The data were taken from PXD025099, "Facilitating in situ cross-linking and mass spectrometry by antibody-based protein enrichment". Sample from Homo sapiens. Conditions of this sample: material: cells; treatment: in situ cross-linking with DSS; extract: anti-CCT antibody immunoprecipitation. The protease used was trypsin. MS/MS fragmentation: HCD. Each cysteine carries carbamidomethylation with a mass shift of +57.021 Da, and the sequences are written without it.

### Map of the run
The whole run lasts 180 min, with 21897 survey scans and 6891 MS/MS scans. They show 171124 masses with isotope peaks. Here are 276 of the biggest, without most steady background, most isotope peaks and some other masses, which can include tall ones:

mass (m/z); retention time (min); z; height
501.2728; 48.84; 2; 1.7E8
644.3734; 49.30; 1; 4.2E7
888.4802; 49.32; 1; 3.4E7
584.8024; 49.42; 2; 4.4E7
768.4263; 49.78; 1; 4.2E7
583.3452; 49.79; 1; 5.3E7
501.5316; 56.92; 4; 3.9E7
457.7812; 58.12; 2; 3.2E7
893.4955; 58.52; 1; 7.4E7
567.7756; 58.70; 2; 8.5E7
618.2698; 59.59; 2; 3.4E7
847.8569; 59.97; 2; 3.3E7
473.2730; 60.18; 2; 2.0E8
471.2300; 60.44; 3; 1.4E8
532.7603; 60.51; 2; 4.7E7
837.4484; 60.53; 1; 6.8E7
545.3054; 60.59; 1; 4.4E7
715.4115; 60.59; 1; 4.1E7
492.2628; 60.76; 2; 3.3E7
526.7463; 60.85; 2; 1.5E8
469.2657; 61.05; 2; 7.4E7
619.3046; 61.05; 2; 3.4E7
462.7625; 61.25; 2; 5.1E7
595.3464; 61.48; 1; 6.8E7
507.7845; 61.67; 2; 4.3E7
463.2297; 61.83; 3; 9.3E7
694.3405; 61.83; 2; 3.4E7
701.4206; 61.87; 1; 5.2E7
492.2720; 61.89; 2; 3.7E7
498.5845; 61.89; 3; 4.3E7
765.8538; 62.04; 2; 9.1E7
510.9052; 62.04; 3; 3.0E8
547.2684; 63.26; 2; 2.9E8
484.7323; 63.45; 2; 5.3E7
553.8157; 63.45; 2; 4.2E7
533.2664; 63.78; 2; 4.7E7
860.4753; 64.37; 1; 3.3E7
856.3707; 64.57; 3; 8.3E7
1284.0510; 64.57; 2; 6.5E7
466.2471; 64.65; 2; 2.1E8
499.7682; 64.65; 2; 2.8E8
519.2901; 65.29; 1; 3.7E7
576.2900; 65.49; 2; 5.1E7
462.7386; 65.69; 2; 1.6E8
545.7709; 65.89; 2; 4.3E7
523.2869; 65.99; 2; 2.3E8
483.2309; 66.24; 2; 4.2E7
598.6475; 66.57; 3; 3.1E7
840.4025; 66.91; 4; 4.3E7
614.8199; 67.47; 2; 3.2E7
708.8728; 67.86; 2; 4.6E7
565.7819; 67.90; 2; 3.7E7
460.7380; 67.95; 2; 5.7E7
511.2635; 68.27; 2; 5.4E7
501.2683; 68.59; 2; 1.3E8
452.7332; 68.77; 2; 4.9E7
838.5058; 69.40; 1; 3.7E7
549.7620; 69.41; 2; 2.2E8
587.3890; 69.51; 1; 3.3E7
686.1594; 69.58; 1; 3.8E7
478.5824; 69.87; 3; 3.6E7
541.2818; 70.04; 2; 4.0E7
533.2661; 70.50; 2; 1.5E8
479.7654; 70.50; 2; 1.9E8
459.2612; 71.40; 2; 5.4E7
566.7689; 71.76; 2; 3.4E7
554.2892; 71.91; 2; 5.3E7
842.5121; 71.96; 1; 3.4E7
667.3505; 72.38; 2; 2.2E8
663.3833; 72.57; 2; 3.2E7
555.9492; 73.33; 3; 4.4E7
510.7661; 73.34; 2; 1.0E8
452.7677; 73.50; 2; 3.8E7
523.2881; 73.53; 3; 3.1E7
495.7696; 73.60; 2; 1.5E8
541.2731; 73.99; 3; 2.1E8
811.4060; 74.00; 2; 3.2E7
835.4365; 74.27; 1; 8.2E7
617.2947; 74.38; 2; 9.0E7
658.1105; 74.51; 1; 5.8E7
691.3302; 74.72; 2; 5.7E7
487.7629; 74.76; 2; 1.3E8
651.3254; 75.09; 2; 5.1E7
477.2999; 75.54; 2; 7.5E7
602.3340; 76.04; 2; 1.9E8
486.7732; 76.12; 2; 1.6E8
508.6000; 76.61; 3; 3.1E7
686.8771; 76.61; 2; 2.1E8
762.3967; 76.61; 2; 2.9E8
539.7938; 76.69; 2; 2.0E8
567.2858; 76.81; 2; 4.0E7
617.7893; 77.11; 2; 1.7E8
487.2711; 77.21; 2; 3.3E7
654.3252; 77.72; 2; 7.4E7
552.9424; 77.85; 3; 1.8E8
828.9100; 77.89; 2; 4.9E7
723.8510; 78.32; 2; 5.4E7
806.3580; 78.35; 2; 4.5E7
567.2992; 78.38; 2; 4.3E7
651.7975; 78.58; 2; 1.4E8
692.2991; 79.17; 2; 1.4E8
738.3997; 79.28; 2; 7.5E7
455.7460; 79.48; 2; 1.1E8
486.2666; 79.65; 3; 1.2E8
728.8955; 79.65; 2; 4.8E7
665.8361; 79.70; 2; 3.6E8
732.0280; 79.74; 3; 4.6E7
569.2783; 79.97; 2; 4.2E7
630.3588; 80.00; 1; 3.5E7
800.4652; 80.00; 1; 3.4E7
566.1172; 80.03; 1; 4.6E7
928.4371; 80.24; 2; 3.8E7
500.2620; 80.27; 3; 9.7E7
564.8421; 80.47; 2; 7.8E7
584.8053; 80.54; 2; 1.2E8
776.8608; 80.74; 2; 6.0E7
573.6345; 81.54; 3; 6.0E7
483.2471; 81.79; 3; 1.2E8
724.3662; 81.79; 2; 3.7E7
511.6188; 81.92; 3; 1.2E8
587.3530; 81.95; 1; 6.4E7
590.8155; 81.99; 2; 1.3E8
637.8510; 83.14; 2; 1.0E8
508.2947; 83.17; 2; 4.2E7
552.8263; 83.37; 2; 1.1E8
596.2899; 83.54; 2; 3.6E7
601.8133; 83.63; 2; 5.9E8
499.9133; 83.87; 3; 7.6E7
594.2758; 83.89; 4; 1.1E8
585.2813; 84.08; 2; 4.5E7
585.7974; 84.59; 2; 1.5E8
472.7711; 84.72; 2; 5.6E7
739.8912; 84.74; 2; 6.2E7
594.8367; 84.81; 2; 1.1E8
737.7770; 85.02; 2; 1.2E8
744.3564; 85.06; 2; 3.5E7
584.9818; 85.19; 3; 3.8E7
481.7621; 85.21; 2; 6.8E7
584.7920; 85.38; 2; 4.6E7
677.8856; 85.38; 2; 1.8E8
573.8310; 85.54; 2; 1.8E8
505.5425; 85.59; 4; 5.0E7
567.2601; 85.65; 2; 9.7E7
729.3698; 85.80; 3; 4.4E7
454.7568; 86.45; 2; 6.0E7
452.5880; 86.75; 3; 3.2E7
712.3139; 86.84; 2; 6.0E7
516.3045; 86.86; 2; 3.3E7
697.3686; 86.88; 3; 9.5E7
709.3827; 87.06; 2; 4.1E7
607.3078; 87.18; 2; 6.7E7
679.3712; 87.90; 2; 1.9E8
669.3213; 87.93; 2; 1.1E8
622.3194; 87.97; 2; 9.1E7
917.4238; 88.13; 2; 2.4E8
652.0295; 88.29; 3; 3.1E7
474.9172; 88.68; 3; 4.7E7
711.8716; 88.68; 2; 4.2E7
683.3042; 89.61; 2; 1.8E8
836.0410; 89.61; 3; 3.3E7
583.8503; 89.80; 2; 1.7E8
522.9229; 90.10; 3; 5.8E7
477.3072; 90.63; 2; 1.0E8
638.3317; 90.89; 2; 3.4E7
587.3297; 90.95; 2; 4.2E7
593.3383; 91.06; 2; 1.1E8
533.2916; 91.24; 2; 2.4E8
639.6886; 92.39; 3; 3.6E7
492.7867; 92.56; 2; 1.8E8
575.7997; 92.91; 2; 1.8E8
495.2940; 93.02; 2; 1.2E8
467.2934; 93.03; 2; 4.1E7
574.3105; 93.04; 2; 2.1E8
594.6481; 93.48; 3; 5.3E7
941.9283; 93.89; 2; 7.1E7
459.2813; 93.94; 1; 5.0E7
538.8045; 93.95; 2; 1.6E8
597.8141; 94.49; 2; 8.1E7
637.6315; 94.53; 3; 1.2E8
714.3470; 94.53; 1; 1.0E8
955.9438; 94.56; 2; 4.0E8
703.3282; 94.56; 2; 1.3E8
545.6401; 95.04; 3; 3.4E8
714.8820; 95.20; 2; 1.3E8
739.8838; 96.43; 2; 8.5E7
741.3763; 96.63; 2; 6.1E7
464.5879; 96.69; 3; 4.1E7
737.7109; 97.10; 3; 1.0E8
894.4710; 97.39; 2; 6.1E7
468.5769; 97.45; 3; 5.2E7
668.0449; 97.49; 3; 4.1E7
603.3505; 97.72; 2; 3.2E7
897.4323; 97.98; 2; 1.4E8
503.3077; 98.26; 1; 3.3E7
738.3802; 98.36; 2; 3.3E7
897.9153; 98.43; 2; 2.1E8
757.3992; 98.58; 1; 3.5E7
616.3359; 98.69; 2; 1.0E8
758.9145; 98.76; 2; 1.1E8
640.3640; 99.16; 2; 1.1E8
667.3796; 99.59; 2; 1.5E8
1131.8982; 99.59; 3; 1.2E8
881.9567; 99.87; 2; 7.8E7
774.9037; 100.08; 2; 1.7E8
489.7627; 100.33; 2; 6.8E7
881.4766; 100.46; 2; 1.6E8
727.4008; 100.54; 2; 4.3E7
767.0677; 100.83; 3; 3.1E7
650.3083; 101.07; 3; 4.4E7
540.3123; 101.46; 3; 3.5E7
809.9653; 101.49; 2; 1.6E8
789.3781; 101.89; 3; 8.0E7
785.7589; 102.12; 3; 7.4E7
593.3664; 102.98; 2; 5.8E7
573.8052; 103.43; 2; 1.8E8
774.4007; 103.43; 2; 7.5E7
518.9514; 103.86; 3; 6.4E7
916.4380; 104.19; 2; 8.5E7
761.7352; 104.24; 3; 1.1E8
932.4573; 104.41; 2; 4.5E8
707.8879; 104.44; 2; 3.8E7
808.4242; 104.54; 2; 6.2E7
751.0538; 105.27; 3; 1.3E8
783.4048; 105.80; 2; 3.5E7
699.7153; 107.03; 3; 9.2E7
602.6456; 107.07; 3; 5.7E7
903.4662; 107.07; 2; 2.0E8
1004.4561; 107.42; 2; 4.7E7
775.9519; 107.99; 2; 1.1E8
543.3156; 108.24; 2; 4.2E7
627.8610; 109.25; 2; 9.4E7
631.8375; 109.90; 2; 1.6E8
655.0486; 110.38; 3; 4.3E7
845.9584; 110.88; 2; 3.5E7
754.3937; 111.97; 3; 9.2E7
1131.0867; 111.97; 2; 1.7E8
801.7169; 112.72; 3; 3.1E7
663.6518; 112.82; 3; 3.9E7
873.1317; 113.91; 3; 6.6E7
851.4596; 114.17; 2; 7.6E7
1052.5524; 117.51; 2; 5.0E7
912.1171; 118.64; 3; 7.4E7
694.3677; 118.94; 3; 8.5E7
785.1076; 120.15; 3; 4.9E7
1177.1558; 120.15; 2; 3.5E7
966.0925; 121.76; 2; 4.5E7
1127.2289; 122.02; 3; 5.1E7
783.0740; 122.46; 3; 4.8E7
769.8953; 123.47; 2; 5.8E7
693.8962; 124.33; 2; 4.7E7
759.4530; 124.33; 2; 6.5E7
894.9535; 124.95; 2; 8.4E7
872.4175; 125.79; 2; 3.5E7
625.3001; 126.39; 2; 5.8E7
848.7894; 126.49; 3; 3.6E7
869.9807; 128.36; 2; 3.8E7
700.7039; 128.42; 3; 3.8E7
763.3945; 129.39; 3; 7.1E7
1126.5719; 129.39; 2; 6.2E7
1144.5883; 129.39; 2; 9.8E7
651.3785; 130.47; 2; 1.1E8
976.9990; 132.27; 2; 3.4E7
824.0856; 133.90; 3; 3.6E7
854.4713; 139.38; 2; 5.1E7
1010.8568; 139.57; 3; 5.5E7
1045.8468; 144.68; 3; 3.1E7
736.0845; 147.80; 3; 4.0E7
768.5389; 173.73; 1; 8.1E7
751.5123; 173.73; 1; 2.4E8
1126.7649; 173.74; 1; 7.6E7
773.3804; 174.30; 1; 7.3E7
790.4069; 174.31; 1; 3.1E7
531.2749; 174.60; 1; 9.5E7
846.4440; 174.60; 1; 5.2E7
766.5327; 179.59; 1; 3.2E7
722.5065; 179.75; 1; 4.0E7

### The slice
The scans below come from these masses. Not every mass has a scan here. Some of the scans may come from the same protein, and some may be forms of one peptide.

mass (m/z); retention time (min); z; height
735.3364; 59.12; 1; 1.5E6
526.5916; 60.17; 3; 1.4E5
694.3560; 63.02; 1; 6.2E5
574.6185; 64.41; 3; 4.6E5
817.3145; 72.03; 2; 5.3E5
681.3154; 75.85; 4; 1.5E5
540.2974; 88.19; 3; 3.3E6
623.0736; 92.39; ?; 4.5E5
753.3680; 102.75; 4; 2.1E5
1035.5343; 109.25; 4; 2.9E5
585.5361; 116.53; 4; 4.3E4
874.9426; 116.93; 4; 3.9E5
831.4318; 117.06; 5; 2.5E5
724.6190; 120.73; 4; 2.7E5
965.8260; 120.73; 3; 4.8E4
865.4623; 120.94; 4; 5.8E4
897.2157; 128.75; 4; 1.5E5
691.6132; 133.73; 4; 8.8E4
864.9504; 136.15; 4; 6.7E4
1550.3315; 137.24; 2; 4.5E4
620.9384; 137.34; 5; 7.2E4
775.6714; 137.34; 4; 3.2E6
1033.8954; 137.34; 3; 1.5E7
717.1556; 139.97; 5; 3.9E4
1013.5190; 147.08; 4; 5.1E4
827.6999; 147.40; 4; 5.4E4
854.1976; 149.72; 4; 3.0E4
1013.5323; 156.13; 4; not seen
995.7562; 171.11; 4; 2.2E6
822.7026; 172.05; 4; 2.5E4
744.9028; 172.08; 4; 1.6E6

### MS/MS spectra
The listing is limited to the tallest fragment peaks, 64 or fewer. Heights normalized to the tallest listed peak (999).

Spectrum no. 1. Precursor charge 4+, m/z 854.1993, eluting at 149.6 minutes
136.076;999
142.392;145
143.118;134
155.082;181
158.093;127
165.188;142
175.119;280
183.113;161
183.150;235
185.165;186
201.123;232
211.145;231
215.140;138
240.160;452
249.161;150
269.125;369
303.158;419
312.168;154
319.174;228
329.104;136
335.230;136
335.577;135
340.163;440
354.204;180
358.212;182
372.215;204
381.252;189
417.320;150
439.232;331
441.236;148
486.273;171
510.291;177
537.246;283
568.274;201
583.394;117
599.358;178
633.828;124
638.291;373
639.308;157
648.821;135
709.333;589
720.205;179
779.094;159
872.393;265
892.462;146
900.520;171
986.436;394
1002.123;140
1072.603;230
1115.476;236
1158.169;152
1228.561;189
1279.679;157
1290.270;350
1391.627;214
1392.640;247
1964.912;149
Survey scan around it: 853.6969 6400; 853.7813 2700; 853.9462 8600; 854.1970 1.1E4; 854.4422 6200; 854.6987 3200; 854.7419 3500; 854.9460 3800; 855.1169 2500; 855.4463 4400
Ranking:
- RVLESKSVVPGGGAVEAALSIYLENYATSMGSR via the M+2 peak (prob. 90%)
From: T-complex protein 1 subunit alpha (TCP1, P17987)
Labelled peaks:
136.08 Y immonium
158.09 y1-NH3
175.12 y1
269.13 y5++
319.17 y3
340.16 int. PGGGA
439.23 int. PGGGAV
537.25 y5
638.29 y6
709.33 y7
872.39 y8
986.44 y9
1115.48 y10
1228.56 y11
1391.63 y12
1392.64 y12 13C

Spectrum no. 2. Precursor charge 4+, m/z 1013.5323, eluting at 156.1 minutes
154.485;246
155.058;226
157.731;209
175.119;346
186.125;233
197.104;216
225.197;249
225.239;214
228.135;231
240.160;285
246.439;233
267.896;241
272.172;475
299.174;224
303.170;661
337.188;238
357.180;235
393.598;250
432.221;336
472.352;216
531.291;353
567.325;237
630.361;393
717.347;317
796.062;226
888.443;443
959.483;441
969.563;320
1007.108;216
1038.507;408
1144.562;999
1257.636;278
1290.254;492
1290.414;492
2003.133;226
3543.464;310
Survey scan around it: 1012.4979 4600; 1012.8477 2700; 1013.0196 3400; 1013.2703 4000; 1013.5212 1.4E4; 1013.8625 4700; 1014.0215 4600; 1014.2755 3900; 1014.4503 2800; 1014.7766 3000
Ranking:
- RIAKASGATILSTLANLEGEETFEAAM(+15.99)LGQAEEVVQER via the M+2 peak (prob. 55%)
- RIAKASGATILSTLAN(+0.98)LEGEETFEAAM(+15.99)LGQAEEVVQER via the M+1 peak (prob. 5%)
From: T-complex protein 1 subunit alpha (TCP1, P17987), if the peptide is right
Labelled peaks for the leading candidate:
175.12 y1
299.17 int. LAN
357.18 int. NLE
432.22 y3
531.29 y4
630.36 y5
888.44 y7
959.48 y8
1144.56 y10
1257.64 y11

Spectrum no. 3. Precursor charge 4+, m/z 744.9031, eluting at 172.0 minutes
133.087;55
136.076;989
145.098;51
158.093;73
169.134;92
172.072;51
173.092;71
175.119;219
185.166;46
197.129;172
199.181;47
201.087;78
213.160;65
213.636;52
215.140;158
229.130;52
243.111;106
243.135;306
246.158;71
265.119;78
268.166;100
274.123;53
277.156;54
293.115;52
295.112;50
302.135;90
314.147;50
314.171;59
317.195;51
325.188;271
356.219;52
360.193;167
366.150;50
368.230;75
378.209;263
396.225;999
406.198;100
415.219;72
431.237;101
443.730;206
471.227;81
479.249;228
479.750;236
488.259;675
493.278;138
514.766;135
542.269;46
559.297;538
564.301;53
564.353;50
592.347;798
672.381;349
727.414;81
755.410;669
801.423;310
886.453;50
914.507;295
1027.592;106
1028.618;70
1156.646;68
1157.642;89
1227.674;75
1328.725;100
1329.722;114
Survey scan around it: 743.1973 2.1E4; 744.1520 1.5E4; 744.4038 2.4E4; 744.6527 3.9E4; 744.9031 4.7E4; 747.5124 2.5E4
Ranking:
- IGVGAPVYMAAVLEYLTAEILELAGNAAR via the M+1 peak (prob. 75%)
- ISVGAPVYMAAVIEYLAAEILELAGNAAR via the M+1 peak (prob. 10%)
Labelled peaks for the leading candidate:
136.08 Y immonium
158.09 y1-NH3
175.12 y1
229.13 y2-NH3
243.11 int. AGN
246.16 y2
268.17 int. APV
274.12 int. MAA
302.14 int. TAE
314.15 int. AGNA
314.17 int. AEI
317.20 y3
325.19 int. VGAP
356.22 int. EIL
360.19 int. PVY
366.15 int. YMA
406.20 int. LEY
415.22 int. LTAE
431.24 y4
488.26 y5
542.27 y6-NH3
559.30 y6
672.38 y7
801.42 y8
914.51 y9
1027.59 y10
1156.65 y11
1157.64 y11 13C
1227.67 y12
1328.73 y13
1329.72 y13 13C

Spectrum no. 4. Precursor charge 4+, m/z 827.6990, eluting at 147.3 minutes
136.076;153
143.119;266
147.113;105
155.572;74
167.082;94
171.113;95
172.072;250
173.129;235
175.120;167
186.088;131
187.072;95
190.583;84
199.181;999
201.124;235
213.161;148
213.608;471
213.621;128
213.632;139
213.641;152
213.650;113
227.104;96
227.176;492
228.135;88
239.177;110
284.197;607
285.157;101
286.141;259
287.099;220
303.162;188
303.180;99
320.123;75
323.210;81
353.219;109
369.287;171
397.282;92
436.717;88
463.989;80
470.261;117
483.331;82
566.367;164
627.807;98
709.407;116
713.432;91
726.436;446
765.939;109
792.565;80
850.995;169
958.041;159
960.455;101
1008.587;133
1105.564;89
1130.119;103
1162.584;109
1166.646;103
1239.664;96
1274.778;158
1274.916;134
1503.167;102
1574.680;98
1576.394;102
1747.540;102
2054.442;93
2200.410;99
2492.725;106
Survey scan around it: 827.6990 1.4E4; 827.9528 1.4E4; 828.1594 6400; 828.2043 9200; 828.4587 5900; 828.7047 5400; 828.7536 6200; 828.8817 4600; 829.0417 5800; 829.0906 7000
Ranking:
- IIGINGDFFANMVVDAVLAIKYTDIRGQPR via the M+1 peak (prob. 55%)
- IIGIN(+0.98)GDFFANMVVDAVLAIKYTDIRGQPR (prob. 30%)
- IIGINGDFFAN(+0.98)MVVDAVLAIKYTDIRGQPR (prob. 5%)
From: T-complex protein 1 subunit alpha (TCP1, P17987)
Labelled peaks for the leading candidate:
136.08 Y immonium
175.12 y1
199.18 a2
227.18 b2
284.20 b3
285.16 int. GIN
286.14 int. VDA
287.10 int. NGD
320.12 int. GDF
369.29 a4
397.28 b4
709.41 y12++
726.44 y6
765.94 y13++
851.00 y15++
958.04 y17++
1105.56 y9
1130.12 y20++
1162.58 b11

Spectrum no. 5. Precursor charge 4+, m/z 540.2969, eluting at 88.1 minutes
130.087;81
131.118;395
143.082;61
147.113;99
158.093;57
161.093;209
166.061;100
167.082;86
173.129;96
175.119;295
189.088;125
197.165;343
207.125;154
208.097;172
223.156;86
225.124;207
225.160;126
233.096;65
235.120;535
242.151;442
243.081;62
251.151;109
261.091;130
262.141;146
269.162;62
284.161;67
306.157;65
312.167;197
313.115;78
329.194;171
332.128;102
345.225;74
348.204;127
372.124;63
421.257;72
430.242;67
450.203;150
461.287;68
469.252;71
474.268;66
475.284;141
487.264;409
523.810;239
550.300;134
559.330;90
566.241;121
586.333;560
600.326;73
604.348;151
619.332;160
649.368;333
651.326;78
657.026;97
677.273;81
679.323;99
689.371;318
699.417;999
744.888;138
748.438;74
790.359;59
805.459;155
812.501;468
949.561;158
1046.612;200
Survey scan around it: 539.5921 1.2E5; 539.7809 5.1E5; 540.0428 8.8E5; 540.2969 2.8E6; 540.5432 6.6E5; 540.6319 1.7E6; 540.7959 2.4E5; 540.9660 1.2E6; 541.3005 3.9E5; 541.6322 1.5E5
Ranking:
- IHPTSVISGYRLACKEAVR via the M+1 peak (prob. 70%)
From: T-complex protein 1 subunit alpha (TCP1, P17987), if the peptide is right
Labelled peaks:
158.09 y1-NH3
175.12 y1
223.16 a2
251.15 b2
345.23 y3
348.20 b3
474.27 y4
748.44 b7

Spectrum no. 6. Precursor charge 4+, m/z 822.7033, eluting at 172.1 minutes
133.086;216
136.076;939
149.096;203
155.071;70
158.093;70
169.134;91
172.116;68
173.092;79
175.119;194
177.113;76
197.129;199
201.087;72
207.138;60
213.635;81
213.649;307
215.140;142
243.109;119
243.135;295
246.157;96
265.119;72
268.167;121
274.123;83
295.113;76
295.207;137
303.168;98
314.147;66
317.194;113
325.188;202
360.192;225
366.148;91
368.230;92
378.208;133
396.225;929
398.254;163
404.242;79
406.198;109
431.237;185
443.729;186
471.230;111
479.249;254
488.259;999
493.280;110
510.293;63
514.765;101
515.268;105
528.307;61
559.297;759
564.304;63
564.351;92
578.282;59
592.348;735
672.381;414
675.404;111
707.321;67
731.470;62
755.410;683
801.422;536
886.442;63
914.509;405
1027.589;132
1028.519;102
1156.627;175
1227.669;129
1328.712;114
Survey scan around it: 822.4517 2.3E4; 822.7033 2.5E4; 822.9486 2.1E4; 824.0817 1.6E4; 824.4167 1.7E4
Ranking:
- SERVGAGAPVYLAAVLEYLTAEILELAGNAAR (prob. 90%)
From: Histone H2A type 1-B/E (H2AC4, P04908) (or a close relative)
Labelled peaks:
136.08 Y immonium
158.09 y1-NH3
169.13 int. PV-CO
173.09 int. TA
175.12 y1
197.13 int. PV
201.09 int. AE
215.14 int. LT
243.11 int. AGN
243.14 int. LE
246.16 y2
268.17 int. APV
314.15 int. AGNA
317.19 y3
325.19 int. GAPV
360.19 int. PVY
406.20 int. LEY
431.24 y4
471.23 y5-NH3
488.26 y5
559.30 y6
672.38 y7
801.42 y8
914.51 y9
1027.59 y10
1156.63 y11
1227.67 y12
1328.71 y13

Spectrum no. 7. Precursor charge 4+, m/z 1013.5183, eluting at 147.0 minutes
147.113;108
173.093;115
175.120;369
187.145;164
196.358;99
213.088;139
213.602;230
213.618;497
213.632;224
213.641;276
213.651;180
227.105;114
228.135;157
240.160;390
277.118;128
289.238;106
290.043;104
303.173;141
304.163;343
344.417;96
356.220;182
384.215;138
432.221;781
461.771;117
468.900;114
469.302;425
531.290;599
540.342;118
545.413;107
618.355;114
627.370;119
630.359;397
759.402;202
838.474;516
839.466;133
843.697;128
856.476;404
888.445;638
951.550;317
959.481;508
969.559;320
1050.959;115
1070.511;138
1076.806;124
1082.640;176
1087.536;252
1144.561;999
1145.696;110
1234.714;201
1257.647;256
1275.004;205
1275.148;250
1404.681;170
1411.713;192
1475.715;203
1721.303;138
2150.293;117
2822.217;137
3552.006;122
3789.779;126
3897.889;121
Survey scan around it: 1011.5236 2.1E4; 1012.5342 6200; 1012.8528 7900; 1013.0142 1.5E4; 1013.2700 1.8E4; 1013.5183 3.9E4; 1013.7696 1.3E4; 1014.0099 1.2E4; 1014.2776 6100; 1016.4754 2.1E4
Ranking:
- RIAKASGATILSTLAN(+0.98)LEGEETFEAAM(+15.99)LGQAEEVVQER via the M+1 peak (prob. 65%)
- RIAKASGATILSTLANLEGEETFEAAM(+15.99)LGQAEEVVQER via the M+2 peak (prob. 25%)
From: T-complex protein 1 subunit alpha (TCP1, P17987)
Labelled peaks for the leading candidate:
173.09 int. AT
175.12 y1
228.14 int. VQ
277.12 int. FE
304.16 y2
432.22 y3
531.29 y4
627.37 b13-NH3++
630.36 y5
759.40 y6
888.45 y7
959.48 y8
1070.51 y9-NH3
1087.54 y9
1144.56 y10
1257.65 y11
1404.68 y12
1411.71 y13-CH4SO
1475.72 y13

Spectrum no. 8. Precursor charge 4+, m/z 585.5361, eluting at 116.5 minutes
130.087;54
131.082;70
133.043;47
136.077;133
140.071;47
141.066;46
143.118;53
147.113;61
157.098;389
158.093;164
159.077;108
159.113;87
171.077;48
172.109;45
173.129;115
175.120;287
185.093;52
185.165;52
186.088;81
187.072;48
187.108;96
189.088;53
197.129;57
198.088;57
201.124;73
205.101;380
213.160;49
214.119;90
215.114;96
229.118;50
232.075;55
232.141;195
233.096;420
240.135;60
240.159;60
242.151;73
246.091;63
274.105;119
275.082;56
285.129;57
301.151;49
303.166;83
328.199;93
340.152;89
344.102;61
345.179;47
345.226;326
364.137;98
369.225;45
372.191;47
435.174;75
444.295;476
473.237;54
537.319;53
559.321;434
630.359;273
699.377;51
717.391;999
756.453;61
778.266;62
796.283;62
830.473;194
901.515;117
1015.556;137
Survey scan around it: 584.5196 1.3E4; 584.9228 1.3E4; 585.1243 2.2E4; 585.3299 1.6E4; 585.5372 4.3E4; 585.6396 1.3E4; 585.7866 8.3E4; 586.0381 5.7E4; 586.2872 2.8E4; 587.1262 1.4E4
Ranking:
- TMMACGGSIQTSVNALSADVLGR (prob. 99%)
From: T-complex protein 1 subunit eta (CCT7, Q99832)
Labelled peaks:
131.08 int. SA-CO
133.04 C(cam) immonium
141.07 int. SA-H2O
158.09 y1-NH3
159.08 int. SA
159.11 int. SV-CO
171.08 int. TS-H2O
173.13 int. SI-CO
175.12 y1
185.17 int. VL-CO
186.09 int. NA
187.07 int. AD
187.11 int. SV
189.09 int. TS
201.12 int. SI
205.10 a2
213.16 int. VL
214.12 int. VN
215.11 y2-NH3
232.08 int. AC
232.14 y2
233.10 b2
242.15 int. IQ
274.11 int. SAD
275.08 int. CGG
301.15 int. SVN
328.20 y3-NH3
345.23 y3
364.14 b3
372.19 int. SVNA
435.17 b4
444.30 y4
559.32 y5
630.36 y6
699.38 y7-H2O
717.39 y7
778.27 b8-H2O
796.28 b8
830.47 y8
901.52 y9
1015.56 y10

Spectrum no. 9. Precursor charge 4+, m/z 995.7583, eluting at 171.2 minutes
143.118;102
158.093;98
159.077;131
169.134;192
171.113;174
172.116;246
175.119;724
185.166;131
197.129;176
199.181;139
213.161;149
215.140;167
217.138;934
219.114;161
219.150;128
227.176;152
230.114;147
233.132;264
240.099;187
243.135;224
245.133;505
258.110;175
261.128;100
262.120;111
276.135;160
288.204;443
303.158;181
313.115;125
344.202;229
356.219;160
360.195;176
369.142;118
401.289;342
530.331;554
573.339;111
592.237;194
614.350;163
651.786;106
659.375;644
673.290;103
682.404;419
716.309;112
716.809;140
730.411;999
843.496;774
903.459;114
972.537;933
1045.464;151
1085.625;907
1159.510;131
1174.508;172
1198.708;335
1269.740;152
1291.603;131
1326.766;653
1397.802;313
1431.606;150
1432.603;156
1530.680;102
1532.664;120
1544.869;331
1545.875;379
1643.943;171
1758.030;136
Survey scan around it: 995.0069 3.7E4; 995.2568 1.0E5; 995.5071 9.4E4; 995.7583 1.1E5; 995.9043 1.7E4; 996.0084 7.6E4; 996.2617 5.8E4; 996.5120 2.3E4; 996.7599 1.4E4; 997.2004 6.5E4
Ranking:
- MIVMASHM(+15.99)QEQEVGDGTNFVLVFAGALLELAEELLR via the M+3 peak (prob. 50%)
- MIVM(+15.99)ASHMQEQEVGDGTNFVLVFAGALLELAEELLR via the M+3 peak (prob. 35%)
- M(+15.99)IVMASHMQEQEVGDGTNFVLVFAGALLELAEELLR via the M+3 peak (prob. 10%)
From: T-complex protein 1 subunit theta (CCT8, P50990)
Labelled peaks for the leading candidate:
158.09 y1-NH3
159.08 int. AS
175.12 y1
185.17 int. IV-CO
199.18 int. LL-CO
213.16 int. IV
215.14 int. LE-CO
217.14 a2
219.11 int. FA
227.18 int. LL
230.11 int. QE-CO
240.10 int. QE-H2O
243.14 int. LE
245.13 b2
258.11 int. QE
262.12 int. NF
276.14 int. FAG
288.20 y2
344.20 b3
356.22 int. LLE
401.29 y3
530.33 y4
651.79 b11++
659.38 y5
716.31 b12++
716.81 b12++ 13C
730.41 y6
843.50 y7
972.54 y8
1045.46 b9
1085.63 y9
1174.51 b10
1198.71 y10
1269.74 y11
1326.77 y12
1397.80 y13
1431.61 b12
1432.60 b12 13C
1530.68 b13
1544.87 y14
1545.88 y14 13C
1643.94 y15

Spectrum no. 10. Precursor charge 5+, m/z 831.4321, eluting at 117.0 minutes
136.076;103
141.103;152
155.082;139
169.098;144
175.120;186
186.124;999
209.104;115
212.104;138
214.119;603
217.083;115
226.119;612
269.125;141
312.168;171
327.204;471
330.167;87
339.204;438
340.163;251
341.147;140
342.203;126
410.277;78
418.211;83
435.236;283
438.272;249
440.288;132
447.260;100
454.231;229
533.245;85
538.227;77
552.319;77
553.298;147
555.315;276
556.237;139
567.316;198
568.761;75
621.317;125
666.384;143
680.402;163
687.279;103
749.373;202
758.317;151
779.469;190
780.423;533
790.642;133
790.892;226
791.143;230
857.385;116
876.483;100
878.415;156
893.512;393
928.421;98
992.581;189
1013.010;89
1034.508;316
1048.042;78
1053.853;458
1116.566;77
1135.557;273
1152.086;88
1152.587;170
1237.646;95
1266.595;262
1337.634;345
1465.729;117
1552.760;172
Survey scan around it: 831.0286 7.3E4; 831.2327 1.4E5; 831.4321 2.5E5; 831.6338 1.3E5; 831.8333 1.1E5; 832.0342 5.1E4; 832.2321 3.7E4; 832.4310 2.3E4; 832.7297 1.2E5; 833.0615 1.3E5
Ranking:
- NVLLDPQLVPGGGASEMAVAHALTEKSKAMTGVEQWPYR via the M+2 peak (prob. 99%)
From: T-complex protein 1 subunit gamma (CCT3, P49368)
Labelled peaks:
136.08 Y immonium
155.08 int. PG
175.12 y1
186.12 a2
209.10 int. AH
212.10 int. PGG
214.12 b2
217.08 int. SE
226.12 int. PQ
269.13 int. PGGG
327.20 b3
339.20 int. PQL
340.16 int. PGGGA
341.15 int. DPQ
342.20 int. LLD
418.21 y3-NH3
435.24 y3
438.27 int. PQLV
440.29 b4
454.23 int. LDPQ
555.32 b5
621.32 y4
749.37 y5
780.42 b7
876.48 b8-NH3
878.42 y6
893.51 b8
992.58 b9
1034.51 y8
1048.04 y18++
1053.85 y30+++
1116.57 y19++
1135.56 y9
1152.09 y20++
1152.59 y20++ 13C
1266.60 y10
1337.63 y11
1465.73 y12
1552.76 y13

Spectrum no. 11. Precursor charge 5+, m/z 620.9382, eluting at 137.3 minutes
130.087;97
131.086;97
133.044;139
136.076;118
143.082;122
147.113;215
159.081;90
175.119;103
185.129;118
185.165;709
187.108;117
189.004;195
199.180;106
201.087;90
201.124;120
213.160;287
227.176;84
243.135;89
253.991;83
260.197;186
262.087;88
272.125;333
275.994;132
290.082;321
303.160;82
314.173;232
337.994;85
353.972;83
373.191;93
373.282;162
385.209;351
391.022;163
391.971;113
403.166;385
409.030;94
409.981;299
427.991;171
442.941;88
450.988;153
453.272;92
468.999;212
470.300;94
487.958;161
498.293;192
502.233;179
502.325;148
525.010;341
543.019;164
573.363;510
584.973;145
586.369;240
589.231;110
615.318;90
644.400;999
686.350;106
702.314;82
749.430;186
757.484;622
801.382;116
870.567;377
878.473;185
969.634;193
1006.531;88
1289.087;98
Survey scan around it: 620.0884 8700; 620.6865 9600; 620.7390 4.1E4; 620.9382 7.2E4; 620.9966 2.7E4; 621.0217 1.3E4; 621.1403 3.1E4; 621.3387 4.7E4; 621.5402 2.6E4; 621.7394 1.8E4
Ranking:
- VLCELADLQDKEVGDGTTSVVIIAAELLK via the M+1 peak (prob. 95%)
From: T-complex protein 1 subunit alpha (TCP1, P17987)
Labelled peaks:
130.09 y1-NH3
133.04 C(cam) immonium
143.08 int. AA
147.11 y1
185.13 int. LA
185.17 a2
187.11 int. SV
199.18 int. II-CO
201.09 int. AE
213.16 b2
227.18 int. II
243.14 int. EL
260.20 y2
262.09 int. CE-CO
272.13 int. VGD
290.08 int. CE
314.17 int. ELA
373.19 b3
373.28 y3
385.21 int. IAAE
403.17 int. LCE
502.23 b4
502.33 y4
573.36 y5
615.32 b5
644.40 y6
686.35 b6
757.48 y7
801.38 b7
870.57 y8
969.63 y9

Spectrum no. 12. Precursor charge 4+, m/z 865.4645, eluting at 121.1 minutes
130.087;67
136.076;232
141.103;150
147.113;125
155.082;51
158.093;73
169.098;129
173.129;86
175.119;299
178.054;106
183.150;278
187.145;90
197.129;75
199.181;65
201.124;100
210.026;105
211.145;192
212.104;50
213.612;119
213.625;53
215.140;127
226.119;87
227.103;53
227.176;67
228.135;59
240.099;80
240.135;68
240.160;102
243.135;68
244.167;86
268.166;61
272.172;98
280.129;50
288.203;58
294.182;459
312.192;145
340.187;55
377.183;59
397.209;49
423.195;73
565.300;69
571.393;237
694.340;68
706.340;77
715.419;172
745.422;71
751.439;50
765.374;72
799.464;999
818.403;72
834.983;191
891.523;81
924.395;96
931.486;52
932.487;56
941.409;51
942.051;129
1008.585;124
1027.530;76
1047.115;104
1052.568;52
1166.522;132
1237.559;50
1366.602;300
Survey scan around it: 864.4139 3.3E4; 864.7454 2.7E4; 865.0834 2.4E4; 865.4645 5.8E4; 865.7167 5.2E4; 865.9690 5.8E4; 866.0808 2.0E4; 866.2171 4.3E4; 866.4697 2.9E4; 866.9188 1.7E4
Ranking:
- EAPAGPLEEDDLEPLTLAPAPAPRPPQDLIGLR (prob. 90%)
From: Symplekin (SYMPK, Q92797)
Labelled peaks:
158.09 y1-NH3
175.12 y1
226.12 int. PAG
240.14 int. APA
268.17 int. GPL
280.13 b3-H2O
288.20 y2
294.18 int. PLT-H2O
312.19 int. PLT
340.19 int. PLE
397.21 int. GPLE
565.30 int. PAGPLE
571.39 y5
715.42 y13++
765.37 b8
799.46 y15++
834.98 y16++
891.52 y17++
942.05 y18++
1008.59 y9
1047.12 y20++
1237.56 b12
1366.60 b13

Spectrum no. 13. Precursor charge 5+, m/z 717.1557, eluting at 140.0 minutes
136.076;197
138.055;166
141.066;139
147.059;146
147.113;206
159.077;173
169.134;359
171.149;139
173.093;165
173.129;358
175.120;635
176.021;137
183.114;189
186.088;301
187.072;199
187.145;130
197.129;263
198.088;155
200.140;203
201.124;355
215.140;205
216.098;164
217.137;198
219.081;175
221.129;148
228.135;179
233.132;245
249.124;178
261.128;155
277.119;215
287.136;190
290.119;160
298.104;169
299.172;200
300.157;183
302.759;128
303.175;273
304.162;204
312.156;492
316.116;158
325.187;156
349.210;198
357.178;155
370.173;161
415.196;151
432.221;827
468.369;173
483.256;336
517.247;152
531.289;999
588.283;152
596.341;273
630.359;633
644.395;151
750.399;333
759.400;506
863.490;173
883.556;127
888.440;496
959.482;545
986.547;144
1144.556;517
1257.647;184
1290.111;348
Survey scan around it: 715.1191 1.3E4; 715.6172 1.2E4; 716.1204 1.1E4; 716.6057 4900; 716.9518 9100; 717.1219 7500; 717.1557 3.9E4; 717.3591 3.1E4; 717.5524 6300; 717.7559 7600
Ranking:
- ASGATILSTLANLEGEETFEAAM(+15.99)LGQAEEVVQER via the M+1 peak (prob. 85%)
From: T-complex protein 1 subunit alpha (TCP1, P17987)
Labelled peaks:
141.07 b2-H2O
159.08 b2
173.09 int. AT
173.13 int. LS-CO
175.12 y1
183.11 int. LS-H2O
186.09 int. AN
187.07 int. EG
187.15 int. TI-CO
197.13 int. TI-H2O
198.09 b3-H2O
200.14 int. NL-CO
201.12 int. LS
215.14 int. TI
216.10 b3
219.08 int. AM(+15.99)
221.13 int. TF-CO
228.14 int. NL
233.13 int. M(+15.99)L-CO
249.12 int. TF
261.13 int. M(+15.99)L
277.12 int. FE
287.14 b4
290.12 int. AAM(+15.99)
298.10 int. EGE-H2O
299.17 int. LAN
300.16 int. LEG
304.16 y2
316.12 int. EGE
357.18 int. NLE
370.17 b5-H2O
415.20 y3-NH3
432.22 y3
483.26 b6-H2O
531.29 y4
596.34 b7-H2O
630.36 y5
759.40 y6
888.44 y7
959.48 y8
986.55 b11
1144.56 y10
1257.65 y11

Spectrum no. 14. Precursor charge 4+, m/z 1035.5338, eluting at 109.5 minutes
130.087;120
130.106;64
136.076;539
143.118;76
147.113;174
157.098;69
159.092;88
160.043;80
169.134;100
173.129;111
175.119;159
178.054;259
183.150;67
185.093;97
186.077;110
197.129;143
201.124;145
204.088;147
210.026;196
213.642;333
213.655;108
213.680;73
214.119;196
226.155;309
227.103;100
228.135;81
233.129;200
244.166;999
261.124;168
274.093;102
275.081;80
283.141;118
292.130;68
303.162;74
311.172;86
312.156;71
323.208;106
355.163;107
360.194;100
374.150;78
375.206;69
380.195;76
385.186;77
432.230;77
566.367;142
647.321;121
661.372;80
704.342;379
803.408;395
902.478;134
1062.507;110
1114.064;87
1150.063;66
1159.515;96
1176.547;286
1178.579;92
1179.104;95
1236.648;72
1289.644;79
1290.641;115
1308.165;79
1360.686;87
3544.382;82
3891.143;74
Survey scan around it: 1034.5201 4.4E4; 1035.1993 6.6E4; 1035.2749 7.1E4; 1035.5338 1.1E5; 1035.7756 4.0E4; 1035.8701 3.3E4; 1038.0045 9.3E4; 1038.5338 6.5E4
Ranking:
- YPVNSVNILKAHGRSQMESMLISGYALNCVVGSQGMPK via the M+3 peak (prob. 40%)
- YPVNSVN(+0.98)ILKAHGRSQMESMLISGYALNCVVGSQGMPK via the M+2 peak (prob. 25%)
- YPVN(+0.98)SVNILKAHGRSQMESMLISGYALNCVVGSQGMPK via the M+2 peak (prob. 20%)
- YPVNSVNILKAHGRSQ(+0.98)MESMLISGYALNCVVGSQGMPK via the M+2 peak (prob. 5%)
From: T-complex protein 1 subunit alpha (TCP1, P17987)
Labelled peaks for the leading candidate:
130.09 y1-NH3
136.08 Y immonium
147.11 y1
157.10 int. VG
169.13 int. PV-CO
173.13 int. IS-CO
197.13 int. PV
201.12 int. IS
214.12 int. VN
226.16 y2-H2O
228.14 int. NI
233.13 a2
244.17 y2
261.12 b2
275.08 int. NC
292.13 int. GYA
311.17 int. PVN
360.19 b3
374.15 int. NCV
375.21 y3
432.23 y4
647.32 y6
704.34 y7
803.41 y8
902.48 y9
1062.51 y10
1159.52 y11-NH3
1176.55 y11
1178.58 b21++
1289.64 y12
1290.64 y12 13C
1360.69 y13

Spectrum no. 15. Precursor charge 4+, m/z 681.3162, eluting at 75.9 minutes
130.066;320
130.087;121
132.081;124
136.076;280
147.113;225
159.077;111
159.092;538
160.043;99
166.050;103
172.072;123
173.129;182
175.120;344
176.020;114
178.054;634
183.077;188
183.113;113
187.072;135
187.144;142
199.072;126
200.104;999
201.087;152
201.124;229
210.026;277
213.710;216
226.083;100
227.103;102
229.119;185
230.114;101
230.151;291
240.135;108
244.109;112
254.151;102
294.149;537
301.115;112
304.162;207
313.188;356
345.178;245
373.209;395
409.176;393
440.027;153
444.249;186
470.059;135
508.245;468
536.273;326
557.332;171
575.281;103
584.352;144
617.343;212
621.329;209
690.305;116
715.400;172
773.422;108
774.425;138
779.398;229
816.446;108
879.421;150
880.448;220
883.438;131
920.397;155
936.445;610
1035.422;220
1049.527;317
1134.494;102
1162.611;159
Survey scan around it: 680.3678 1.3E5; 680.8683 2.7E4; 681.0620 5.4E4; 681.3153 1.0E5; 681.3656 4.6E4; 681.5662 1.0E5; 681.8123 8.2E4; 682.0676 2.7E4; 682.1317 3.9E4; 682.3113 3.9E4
Ranking:
- AKHTQENCETWGVNGETGTLVDM(+15.99)K via the M+1 peak (prob. 80%)
- AKHTQENCETWGVN(+0.98)GETGTLVDM(+15.99)K (prob. 10%)
From: T-complex protein 1 subunit gamma (CCT3, P49368)
Labelled peaks for the leading candidate:
130.09 y1-NH3
147.11 y1
159.09 W immonium
183.11 b2-NH3
230.15 y2-CH4SO
294.15 y2
301.12 int. NGE
345.18 y3-CH4SO
373.21 int. TGTL
409.18 y3
444.25 y4-CH4SO
508.25 y4
557.33 y5-CH4SO
621.33 y5
715.40 y7-CH4SO
779.40 y7
816.45 y8-CH4SO
880.45 y8

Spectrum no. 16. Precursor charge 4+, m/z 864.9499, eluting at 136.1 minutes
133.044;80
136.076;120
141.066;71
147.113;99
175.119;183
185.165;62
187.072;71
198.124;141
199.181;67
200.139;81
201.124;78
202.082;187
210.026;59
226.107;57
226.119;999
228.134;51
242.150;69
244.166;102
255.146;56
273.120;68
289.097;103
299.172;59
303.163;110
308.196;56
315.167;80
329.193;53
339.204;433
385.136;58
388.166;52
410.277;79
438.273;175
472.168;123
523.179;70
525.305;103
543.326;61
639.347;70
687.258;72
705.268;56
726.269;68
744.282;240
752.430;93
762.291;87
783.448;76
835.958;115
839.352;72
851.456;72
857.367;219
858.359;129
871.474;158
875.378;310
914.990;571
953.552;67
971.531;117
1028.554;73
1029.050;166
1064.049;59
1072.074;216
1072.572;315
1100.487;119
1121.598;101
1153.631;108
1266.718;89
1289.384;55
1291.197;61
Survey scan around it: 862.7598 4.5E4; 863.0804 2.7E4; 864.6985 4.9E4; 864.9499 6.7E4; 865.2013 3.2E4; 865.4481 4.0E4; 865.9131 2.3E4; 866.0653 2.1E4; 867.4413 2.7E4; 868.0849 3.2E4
Ranking:
- EGTDSSQGIPQLVSNISACQVIAEAVRTTLGPR via the M+2 peak (prob. 85%)
From: T-complex protein 1 subunit eta (CCT7, Q99832)
Labelled peaks:
133.04 C(cam) immonium
175.12 y1
187.07 b2
198.12 int. PQ-CO
200.14 int. NI-CO
201.12 int. IS
202.08 int. SN
226.12 int. PQ
228.13 int. NI
242.15 int. QL
255.15 y2-NH3
273.12 int. SQG
289.10 int. CQ
299.17 int. QGI
315.17 int. SNI
329.19 y3
339.20 int. IPQ
385.14 b4-H2O
388.17 int. CQV
438.27 int. PQLV
472.17 b5-H2O
525.31 int. PQLVS
543.33 y5
639.35 int. PQLVSN
687.26 b7-H2O
705.27 b7
744.28 b8-H2O
762.29 b8
783.45 y7-NH3
835.96 y15++
857.37 b9-H2O
871.47 y16++
875.38 b9
914.99 y17++
953.55 y9-NH3
971.53 y18++
1028.55 y19++
1029.05 y19++ 13C
1072.07 y20++
1072.57 y20++ 13C
1100.49 b11
1121.60 y21++
1153.63 y11-NH3
1266.72 y12-NH3

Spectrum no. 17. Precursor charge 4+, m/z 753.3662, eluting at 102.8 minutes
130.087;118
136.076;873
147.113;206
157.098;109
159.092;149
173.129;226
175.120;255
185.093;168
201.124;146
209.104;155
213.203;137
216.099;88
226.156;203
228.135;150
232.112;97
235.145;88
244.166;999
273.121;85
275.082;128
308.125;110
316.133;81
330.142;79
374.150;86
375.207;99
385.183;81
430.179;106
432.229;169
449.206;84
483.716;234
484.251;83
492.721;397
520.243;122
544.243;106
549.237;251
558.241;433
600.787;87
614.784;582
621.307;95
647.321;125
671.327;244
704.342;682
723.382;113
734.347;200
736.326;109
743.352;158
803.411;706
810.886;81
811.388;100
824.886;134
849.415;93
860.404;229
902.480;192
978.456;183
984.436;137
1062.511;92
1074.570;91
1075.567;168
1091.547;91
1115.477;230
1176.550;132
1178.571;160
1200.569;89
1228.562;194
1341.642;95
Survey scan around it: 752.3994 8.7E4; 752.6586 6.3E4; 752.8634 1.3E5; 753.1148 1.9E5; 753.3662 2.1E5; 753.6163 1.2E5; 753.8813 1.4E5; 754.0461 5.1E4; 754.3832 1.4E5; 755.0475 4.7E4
Ranking:
- AHGRSQMESMLISGYALNCVVGSQGMPK via the M+2 peak (prob. 99%)
From: T-complex protein 1 subunit alpha (TCP1, P17987)
Labelled peaks:
130.09 y1-NH3
136.08 Y immonium
147.11 y1
157.10 int. VG
173.13 int. IS-CO
201.12 int. IS
209.10 b2
216.10 int. SQ
226.16 y2-H2O
228.14 int. LN
244.17 y2
273.12 int. GSQ
275.08 int. NC
308.13 int. SGY
330.14 int. GSQG
374.15 int. NCV
375.21 y3
432.23 y4
449.21 b8++
483.72 b9-H2O++
492.72 b9++
549.24 b10-H2O++
558.24 b10++
614.78 b11++
647.32 y6
671.33 b12++
704.34 y7
734.35 b14-H2O++
743.35 b14++
803.41 y8
824.89 b15++
860.40 b16++
902.48 y9
984.44 b9
1062.51 y10
1115.48 b10
1176.55 y11
1200.57 a11
1228.56 b11
1341.64 b12

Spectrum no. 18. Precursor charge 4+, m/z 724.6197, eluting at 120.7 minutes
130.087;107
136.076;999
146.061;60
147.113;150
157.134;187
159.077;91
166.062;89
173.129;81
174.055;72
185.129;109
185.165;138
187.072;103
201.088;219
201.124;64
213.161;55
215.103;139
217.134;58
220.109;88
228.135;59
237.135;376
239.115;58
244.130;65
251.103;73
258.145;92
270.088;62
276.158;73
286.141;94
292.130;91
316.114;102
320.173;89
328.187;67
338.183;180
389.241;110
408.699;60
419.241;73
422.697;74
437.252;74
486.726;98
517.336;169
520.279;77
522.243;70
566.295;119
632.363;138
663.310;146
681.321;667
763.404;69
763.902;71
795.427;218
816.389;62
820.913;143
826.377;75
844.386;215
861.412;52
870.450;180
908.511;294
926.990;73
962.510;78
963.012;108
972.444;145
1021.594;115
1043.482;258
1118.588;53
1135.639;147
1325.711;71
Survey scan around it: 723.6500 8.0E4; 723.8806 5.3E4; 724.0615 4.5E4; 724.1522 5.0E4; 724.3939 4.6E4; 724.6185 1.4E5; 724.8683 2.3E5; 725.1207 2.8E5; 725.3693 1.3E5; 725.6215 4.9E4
Ranking:
- VHTVEDYQAIVDAEW(+3.99)NILYDKLEK (prob. 90%)
From: T-complex protein 1 subunit eta (CCT7, Q99832)
Labelled peaks:
130.09 y1-NH3
136.08 Y immonium
147.11 y1
157.13 int. AI-CO
159.08 int. DA-CO
173.13 int. TV-CO
185.13 int. AI
185.17 int. IV-CO
187.07 int. DA
201.09 int. AE
201.12 int. TV
213.16 int. IV
215.10 int. VD
228.14 int. NI
237.14 b2
239.12 int. HT
244.13 int. DK
258.15 y2-H2O
276.16 y2
286.14 int. VDA
292.13 int. YQ
316.11 int. DAE
320.17 b3-H2O
328.19 int. IVD
338.18 b3
389.24 y3
419.24 b4-H2O
422.70 b7++
437.25 b4
486.73 b8++
517.34 y4
520.28 int. LYDK
522.24 b9++
566.30 b5
632.36 y5
663.31 b6-H2O
681.32 b6
763.40 y12++
763.90 y12++ 13C
795.43 y6
816.39 a7
820.91 y13++
826.38 b7-H2O
844.39 b7
870.45 y14++
908.51 y7
926.99 y15++
962.51 y16++
963.01 y16++ 13C
972.44 b8
1021.59 y8
1043.48 b9
1135.64 y9
1325.71 y10

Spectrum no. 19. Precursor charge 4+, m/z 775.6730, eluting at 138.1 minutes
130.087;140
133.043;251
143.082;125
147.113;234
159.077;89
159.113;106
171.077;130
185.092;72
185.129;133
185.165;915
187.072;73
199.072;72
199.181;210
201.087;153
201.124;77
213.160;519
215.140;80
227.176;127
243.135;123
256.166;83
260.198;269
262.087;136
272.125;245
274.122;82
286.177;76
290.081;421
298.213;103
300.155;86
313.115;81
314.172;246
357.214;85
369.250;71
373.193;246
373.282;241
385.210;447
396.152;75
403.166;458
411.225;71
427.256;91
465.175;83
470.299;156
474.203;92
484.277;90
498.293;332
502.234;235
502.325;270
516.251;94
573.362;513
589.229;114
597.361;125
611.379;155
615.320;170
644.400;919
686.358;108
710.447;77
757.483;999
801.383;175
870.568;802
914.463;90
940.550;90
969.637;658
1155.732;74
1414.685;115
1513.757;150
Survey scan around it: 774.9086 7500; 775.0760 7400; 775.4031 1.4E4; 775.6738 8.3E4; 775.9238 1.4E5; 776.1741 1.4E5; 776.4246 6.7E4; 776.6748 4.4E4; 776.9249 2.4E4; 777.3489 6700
Ranking:
- VLCELADLQDKEVGDGTTSVVIIAAELLK (prob. 99%)
From: T-complex protein 1 subunit alpha (TCP1, P17987)
Labelled peaks:
130.09 y1-NH3
133.04 C(cam) immonium
143.08 int. AA
147.11 y1
159.08 int. GT
185.13 int. LA
185.17 a2
187.07 int. AD
199.18 int. II-CO
201.09 int. AE
213.16 b2
215.14 int. EL-CO
227.18 int. II
243.14 int. EL
256.17 int. IAA
260.20 y2
262.09 int. CE-CO
272.13 int. VGD
274.12 int. LC
286.18 int. SVV
290.08 int. CE
298.21 int. IIA
300.16 int. LAD
314.17 int. ELA
357.21 int. KEV
369.25 int. IIAA
373.19 b3
373.28 y3
385.21 int. IAAE
403.17 int. LCE
427.26 int. AELL
474.20 int. CELA
502.23 b4
502.33 y4
516.25 int. LCEL
573.36 y5
615.32 b5
644.40 y6
686.36 b6
757.48 y7
801.38 b7
870.57 y8
914.46 b8
969.64 y9
1155.73 y11
1414.69 b12
1513.76 b13

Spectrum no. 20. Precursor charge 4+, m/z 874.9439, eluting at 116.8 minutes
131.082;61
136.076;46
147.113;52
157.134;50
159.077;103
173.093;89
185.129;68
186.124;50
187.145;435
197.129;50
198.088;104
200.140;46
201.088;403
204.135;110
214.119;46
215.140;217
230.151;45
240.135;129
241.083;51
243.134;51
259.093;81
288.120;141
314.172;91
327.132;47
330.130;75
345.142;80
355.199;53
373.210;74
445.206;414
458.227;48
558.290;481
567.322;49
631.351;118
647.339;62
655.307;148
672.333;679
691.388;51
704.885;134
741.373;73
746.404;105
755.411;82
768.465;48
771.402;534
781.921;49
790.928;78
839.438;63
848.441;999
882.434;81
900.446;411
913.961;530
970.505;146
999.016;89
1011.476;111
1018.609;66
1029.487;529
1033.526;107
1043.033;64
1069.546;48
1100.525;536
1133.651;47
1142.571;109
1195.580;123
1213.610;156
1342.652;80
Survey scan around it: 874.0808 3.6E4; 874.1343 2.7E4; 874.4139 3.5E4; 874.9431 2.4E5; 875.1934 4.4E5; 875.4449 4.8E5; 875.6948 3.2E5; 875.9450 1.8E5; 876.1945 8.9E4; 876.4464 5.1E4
Ranking:
- TIGTKPVAHIDQFTADMLGSAELAEEVNLN(-17.03)GSGK (prob. 70%)
From: T-complex protein 1 subunit delta (CCT4, P50991), if the peptide is right
Labelled peaks:
131.08 int. GT-CO
147.11 y1
157.13 int. LA-CO
159.08 int. GT
173.09 int. TA
185.13 int. LA
186.12 y2-H2O
187.15 a2
197.13 b2-H2O
201.09 int. AE
204.14 y2
214.12 int. VN
215.14 b2
230.15 int. TK
241.08 int. EE-H2O
243.13 int. EL
259.09 int. EE
288.12 int. TAD
314.17 int. AEL
330.13 int. AEE
345.14 int. GSAE
355.20 b4-H2O
373.21 b4
445.21 y5
558.29 y6
567.32 b11++
631.35 b12++
647.34 b18+++
655.31 y7-NH3
672.33 y7
704.89 b13++
746.40 b14-H2O++
755.41 b14++
768.47 b8
771.40 y8
781.92 b15-H2O++
790.93 b15++
839.44 b16-H2O++
848.44 b16++
882.43 y9-H2O
900.45 y9
913.96 b17++
970.51 b18++
999.02 b19++
1011.48 y10-H2O
1018.61 b10
1029.49 y10
1033.53 b20-H2O++
1100.53 y11
1142.57 b22++
1213.61 y12
1342.65 y13

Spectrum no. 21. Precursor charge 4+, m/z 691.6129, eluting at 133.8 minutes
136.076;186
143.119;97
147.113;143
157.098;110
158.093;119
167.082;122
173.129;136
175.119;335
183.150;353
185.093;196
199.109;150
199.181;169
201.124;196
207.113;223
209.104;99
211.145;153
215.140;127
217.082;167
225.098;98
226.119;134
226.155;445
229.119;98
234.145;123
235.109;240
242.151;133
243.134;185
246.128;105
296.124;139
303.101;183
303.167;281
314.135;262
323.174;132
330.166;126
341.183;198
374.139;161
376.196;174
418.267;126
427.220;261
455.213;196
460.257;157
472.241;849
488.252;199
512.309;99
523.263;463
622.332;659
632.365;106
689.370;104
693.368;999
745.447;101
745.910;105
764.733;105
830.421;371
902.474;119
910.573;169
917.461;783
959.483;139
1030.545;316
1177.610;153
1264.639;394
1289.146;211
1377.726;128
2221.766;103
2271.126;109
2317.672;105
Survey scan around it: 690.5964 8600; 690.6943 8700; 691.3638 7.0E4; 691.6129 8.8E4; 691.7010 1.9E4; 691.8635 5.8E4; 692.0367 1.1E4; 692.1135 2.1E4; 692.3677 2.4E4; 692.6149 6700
Ranking:
- DPTLLDNFLDEIIAFQ(+0.98)ADKSIEVR (prob. 75%)
From: Symplekin (SYMPK, Q92797), if the peptide is right
Labelled peaks:
158.09 y1-NH3
175.12 y1
185.09 a2
296.12 b3-H2O
314.14 b3
427.22 b4
689.37 y12++
745.91 y13++
1264.64 y11
1377.73 y12

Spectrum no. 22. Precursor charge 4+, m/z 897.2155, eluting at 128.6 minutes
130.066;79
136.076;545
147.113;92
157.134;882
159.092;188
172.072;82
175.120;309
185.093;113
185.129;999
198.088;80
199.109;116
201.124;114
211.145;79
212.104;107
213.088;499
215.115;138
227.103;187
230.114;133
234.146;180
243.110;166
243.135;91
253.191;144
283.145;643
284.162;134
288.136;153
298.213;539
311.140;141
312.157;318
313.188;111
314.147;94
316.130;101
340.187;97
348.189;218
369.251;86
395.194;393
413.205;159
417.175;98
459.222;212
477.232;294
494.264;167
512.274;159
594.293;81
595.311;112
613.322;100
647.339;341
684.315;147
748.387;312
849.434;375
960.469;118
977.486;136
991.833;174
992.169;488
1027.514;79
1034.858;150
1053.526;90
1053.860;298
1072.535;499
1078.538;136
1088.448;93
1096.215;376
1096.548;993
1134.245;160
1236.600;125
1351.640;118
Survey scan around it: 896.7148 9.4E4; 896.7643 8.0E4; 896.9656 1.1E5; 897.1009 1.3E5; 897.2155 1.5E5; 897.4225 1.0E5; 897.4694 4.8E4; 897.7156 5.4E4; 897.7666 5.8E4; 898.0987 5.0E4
Ranking:
- ALIAGGGAPEIELALRLTEYSRTLSGMESYCVR via the M+2 peak (prob. 90%)
From: T-complex protein 1 subunit delta (CCT4, P50991)
Labelled peaks:
136.08 Y immonium
157.13 a2
172.07 int. GGG
175.12 y1
185.13 b2
243.11 int. AGGG
298.21 b3
340.19 int. PEI
369.25 b4
684.32 y5
991.83 y25+++
992.17 y25+++ 13C
1053.53 y28+++
1053.86 y28+++ 13C
1072.54 y29+++
1088.45 y9
1096.22 y30+++
1096.55 y30+++ 13C

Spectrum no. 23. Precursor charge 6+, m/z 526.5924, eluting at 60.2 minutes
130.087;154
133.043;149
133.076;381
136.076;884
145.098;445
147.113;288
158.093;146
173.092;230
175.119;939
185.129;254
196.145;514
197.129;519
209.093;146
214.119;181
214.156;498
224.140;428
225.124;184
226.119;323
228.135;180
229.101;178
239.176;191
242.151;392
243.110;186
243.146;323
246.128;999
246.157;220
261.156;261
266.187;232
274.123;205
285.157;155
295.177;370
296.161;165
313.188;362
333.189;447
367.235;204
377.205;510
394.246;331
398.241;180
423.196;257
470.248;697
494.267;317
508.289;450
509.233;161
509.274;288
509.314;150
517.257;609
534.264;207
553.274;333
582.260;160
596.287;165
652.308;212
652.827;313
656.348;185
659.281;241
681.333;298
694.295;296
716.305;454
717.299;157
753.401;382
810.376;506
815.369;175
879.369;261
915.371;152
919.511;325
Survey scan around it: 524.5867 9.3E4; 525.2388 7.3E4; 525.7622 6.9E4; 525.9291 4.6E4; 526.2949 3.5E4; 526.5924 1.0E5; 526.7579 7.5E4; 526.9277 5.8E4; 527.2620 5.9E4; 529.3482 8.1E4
Ranking: unassigned

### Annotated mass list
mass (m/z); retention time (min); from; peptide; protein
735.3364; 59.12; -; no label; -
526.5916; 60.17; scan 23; no label; -
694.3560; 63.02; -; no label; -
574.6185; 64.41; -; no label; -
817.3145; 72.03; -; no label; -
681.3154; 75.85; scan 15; AKHTQENCETWGVNGETGTLVDM(+15.99)K via the M+1 peak (uncertain); CCT3
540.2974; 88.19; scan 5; IHPTSVISGYRLACKEAVR via the M+1 peak (uncertain); TCP1, if the peptide is right
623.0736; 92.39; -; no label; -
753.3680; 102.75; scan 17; AHGRSQMESMLISGYALNCVVGSQGMPK via the M+2 peak; TCP1
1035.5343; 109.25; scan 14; YPVNSVNILKAHGRSQMESMLISGYALNCVVGSQGMPK via the M+3 peak (uncertain); TCP1
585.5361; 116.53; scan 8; TMMACGGSIQTSVNALSADVLGR; CCT7
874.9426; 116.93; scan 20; TIGTKPVAHIDQFTADMLGSAELAEEVNLN(-17.03)GSGK (uncertain); CCT4, if the peptide is right
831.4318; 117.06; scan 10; NVLLDPQLVPGGGASEMAVAHALTEKSKAMTGVEQWPYR via the M+2 peak; CCT3
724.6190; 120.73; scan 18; VHTVEDYQAIVDAEW(+3.99)NILYDKLEK; CCT7
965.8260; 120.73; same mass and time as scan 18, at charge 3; VHTVEDYQAIVDAEW(+3.99)NILYDKLEK; CCT7
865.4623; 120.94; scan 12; EAPAGPLEEDDLEPLTLAPAPAPRPPQDLIGLR; SYMPK
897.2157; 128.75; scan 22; ALIAGGGAPEIELALRLTEYSRTLSGMESYCVR via the M+2 peak; CCT4
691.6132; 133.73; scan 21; DPTLLDNFLDEIIAFQ(+0.98)ADKSIEVR (uncertain); SYMPK, if the peptide is right
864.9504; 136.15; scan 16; EGTDSSQGIPQLVSNISACQVIAEAVRTTLGPR via the M+2 peak; CCT7
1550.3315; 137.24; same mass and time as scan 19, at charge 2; VLCELADLQDKEVGDGTTSVVIIAAELLK; TCP1
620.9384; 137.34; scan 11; VLCELADLQDKEVGDGTTSVVIIAAELLK via the M+1 peak; TCP1
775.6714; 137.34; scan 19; VLCELADLQDKEVGDGTTSVVIIAAELLK; TCP1
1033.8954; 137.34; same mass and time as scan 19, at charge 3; VLCELADLQDKEVGDGTTSVVIIAAELLK; TCP1
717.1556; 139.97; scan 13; ASGATILSTLANLEGEETFEAAM(+15.99)LGQAEEVVQER via the M+1 peak; TCP1
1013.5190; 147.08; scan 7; RIAKASGATILSTLAN(+0.98)LEGEETFEAAM(+15.99)LGQAEEVVQER via the M+1 peak (uncertain); TCP1
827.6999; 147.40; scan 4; IIGINGDFFANMVVDAVLAIKYTDIRGQPR via the M+1 peak (uncertain); TCP1
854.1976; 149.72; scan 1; RVLESKSVVPGGGAVEAALSIYLENYATSMGSR via the M+2 peak; TCP1
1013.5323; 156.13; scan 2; RIAKASGATILSTLANLEGEETFEAAM(+15.99)LGQAEEVVQER via the M+2 peak (uncertain); TCP1, if the peptide is right
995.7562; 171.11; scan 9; MIVMASHM(+15.99)QEQEVGDGTNFVLVFAGALLELAEELLR via the M+3 peak (site uncertain); CCT8
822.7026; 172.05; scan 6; SERVGAGAPVYLAAVLEYLTAEILELAGNAAR; H2AC4 (or a close relative)
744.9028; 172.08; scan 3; IGVGAPVYMAAVLEYLTAEILELAGNAAR via the M+1 peak (uncertain); -

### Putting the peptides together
- Scans 1, 4, 7, 11, 13, 14, 17 and 19: 7 peptides of T-complex protein 1 subunit alpha (TCP1, P17987). These scans cover residues 74-102, 160-227, 318-355 and 401-433 of its 556 residues. Scans 2 and 5 may belong here too.
- Scans 8, 16 and 18: 3 peptides of T-complex protein 1 subunit eta (CCT7, Q99832). These scans cover residues 11-43, 257-280 and 322-344 of its 543 residues.
- Scans 10 and 15: 2 peptides of T-complex protein 1 subunit gamma (CCT3, P49368). These scans cover residues 400-438 and 468-491 of its 545 residues.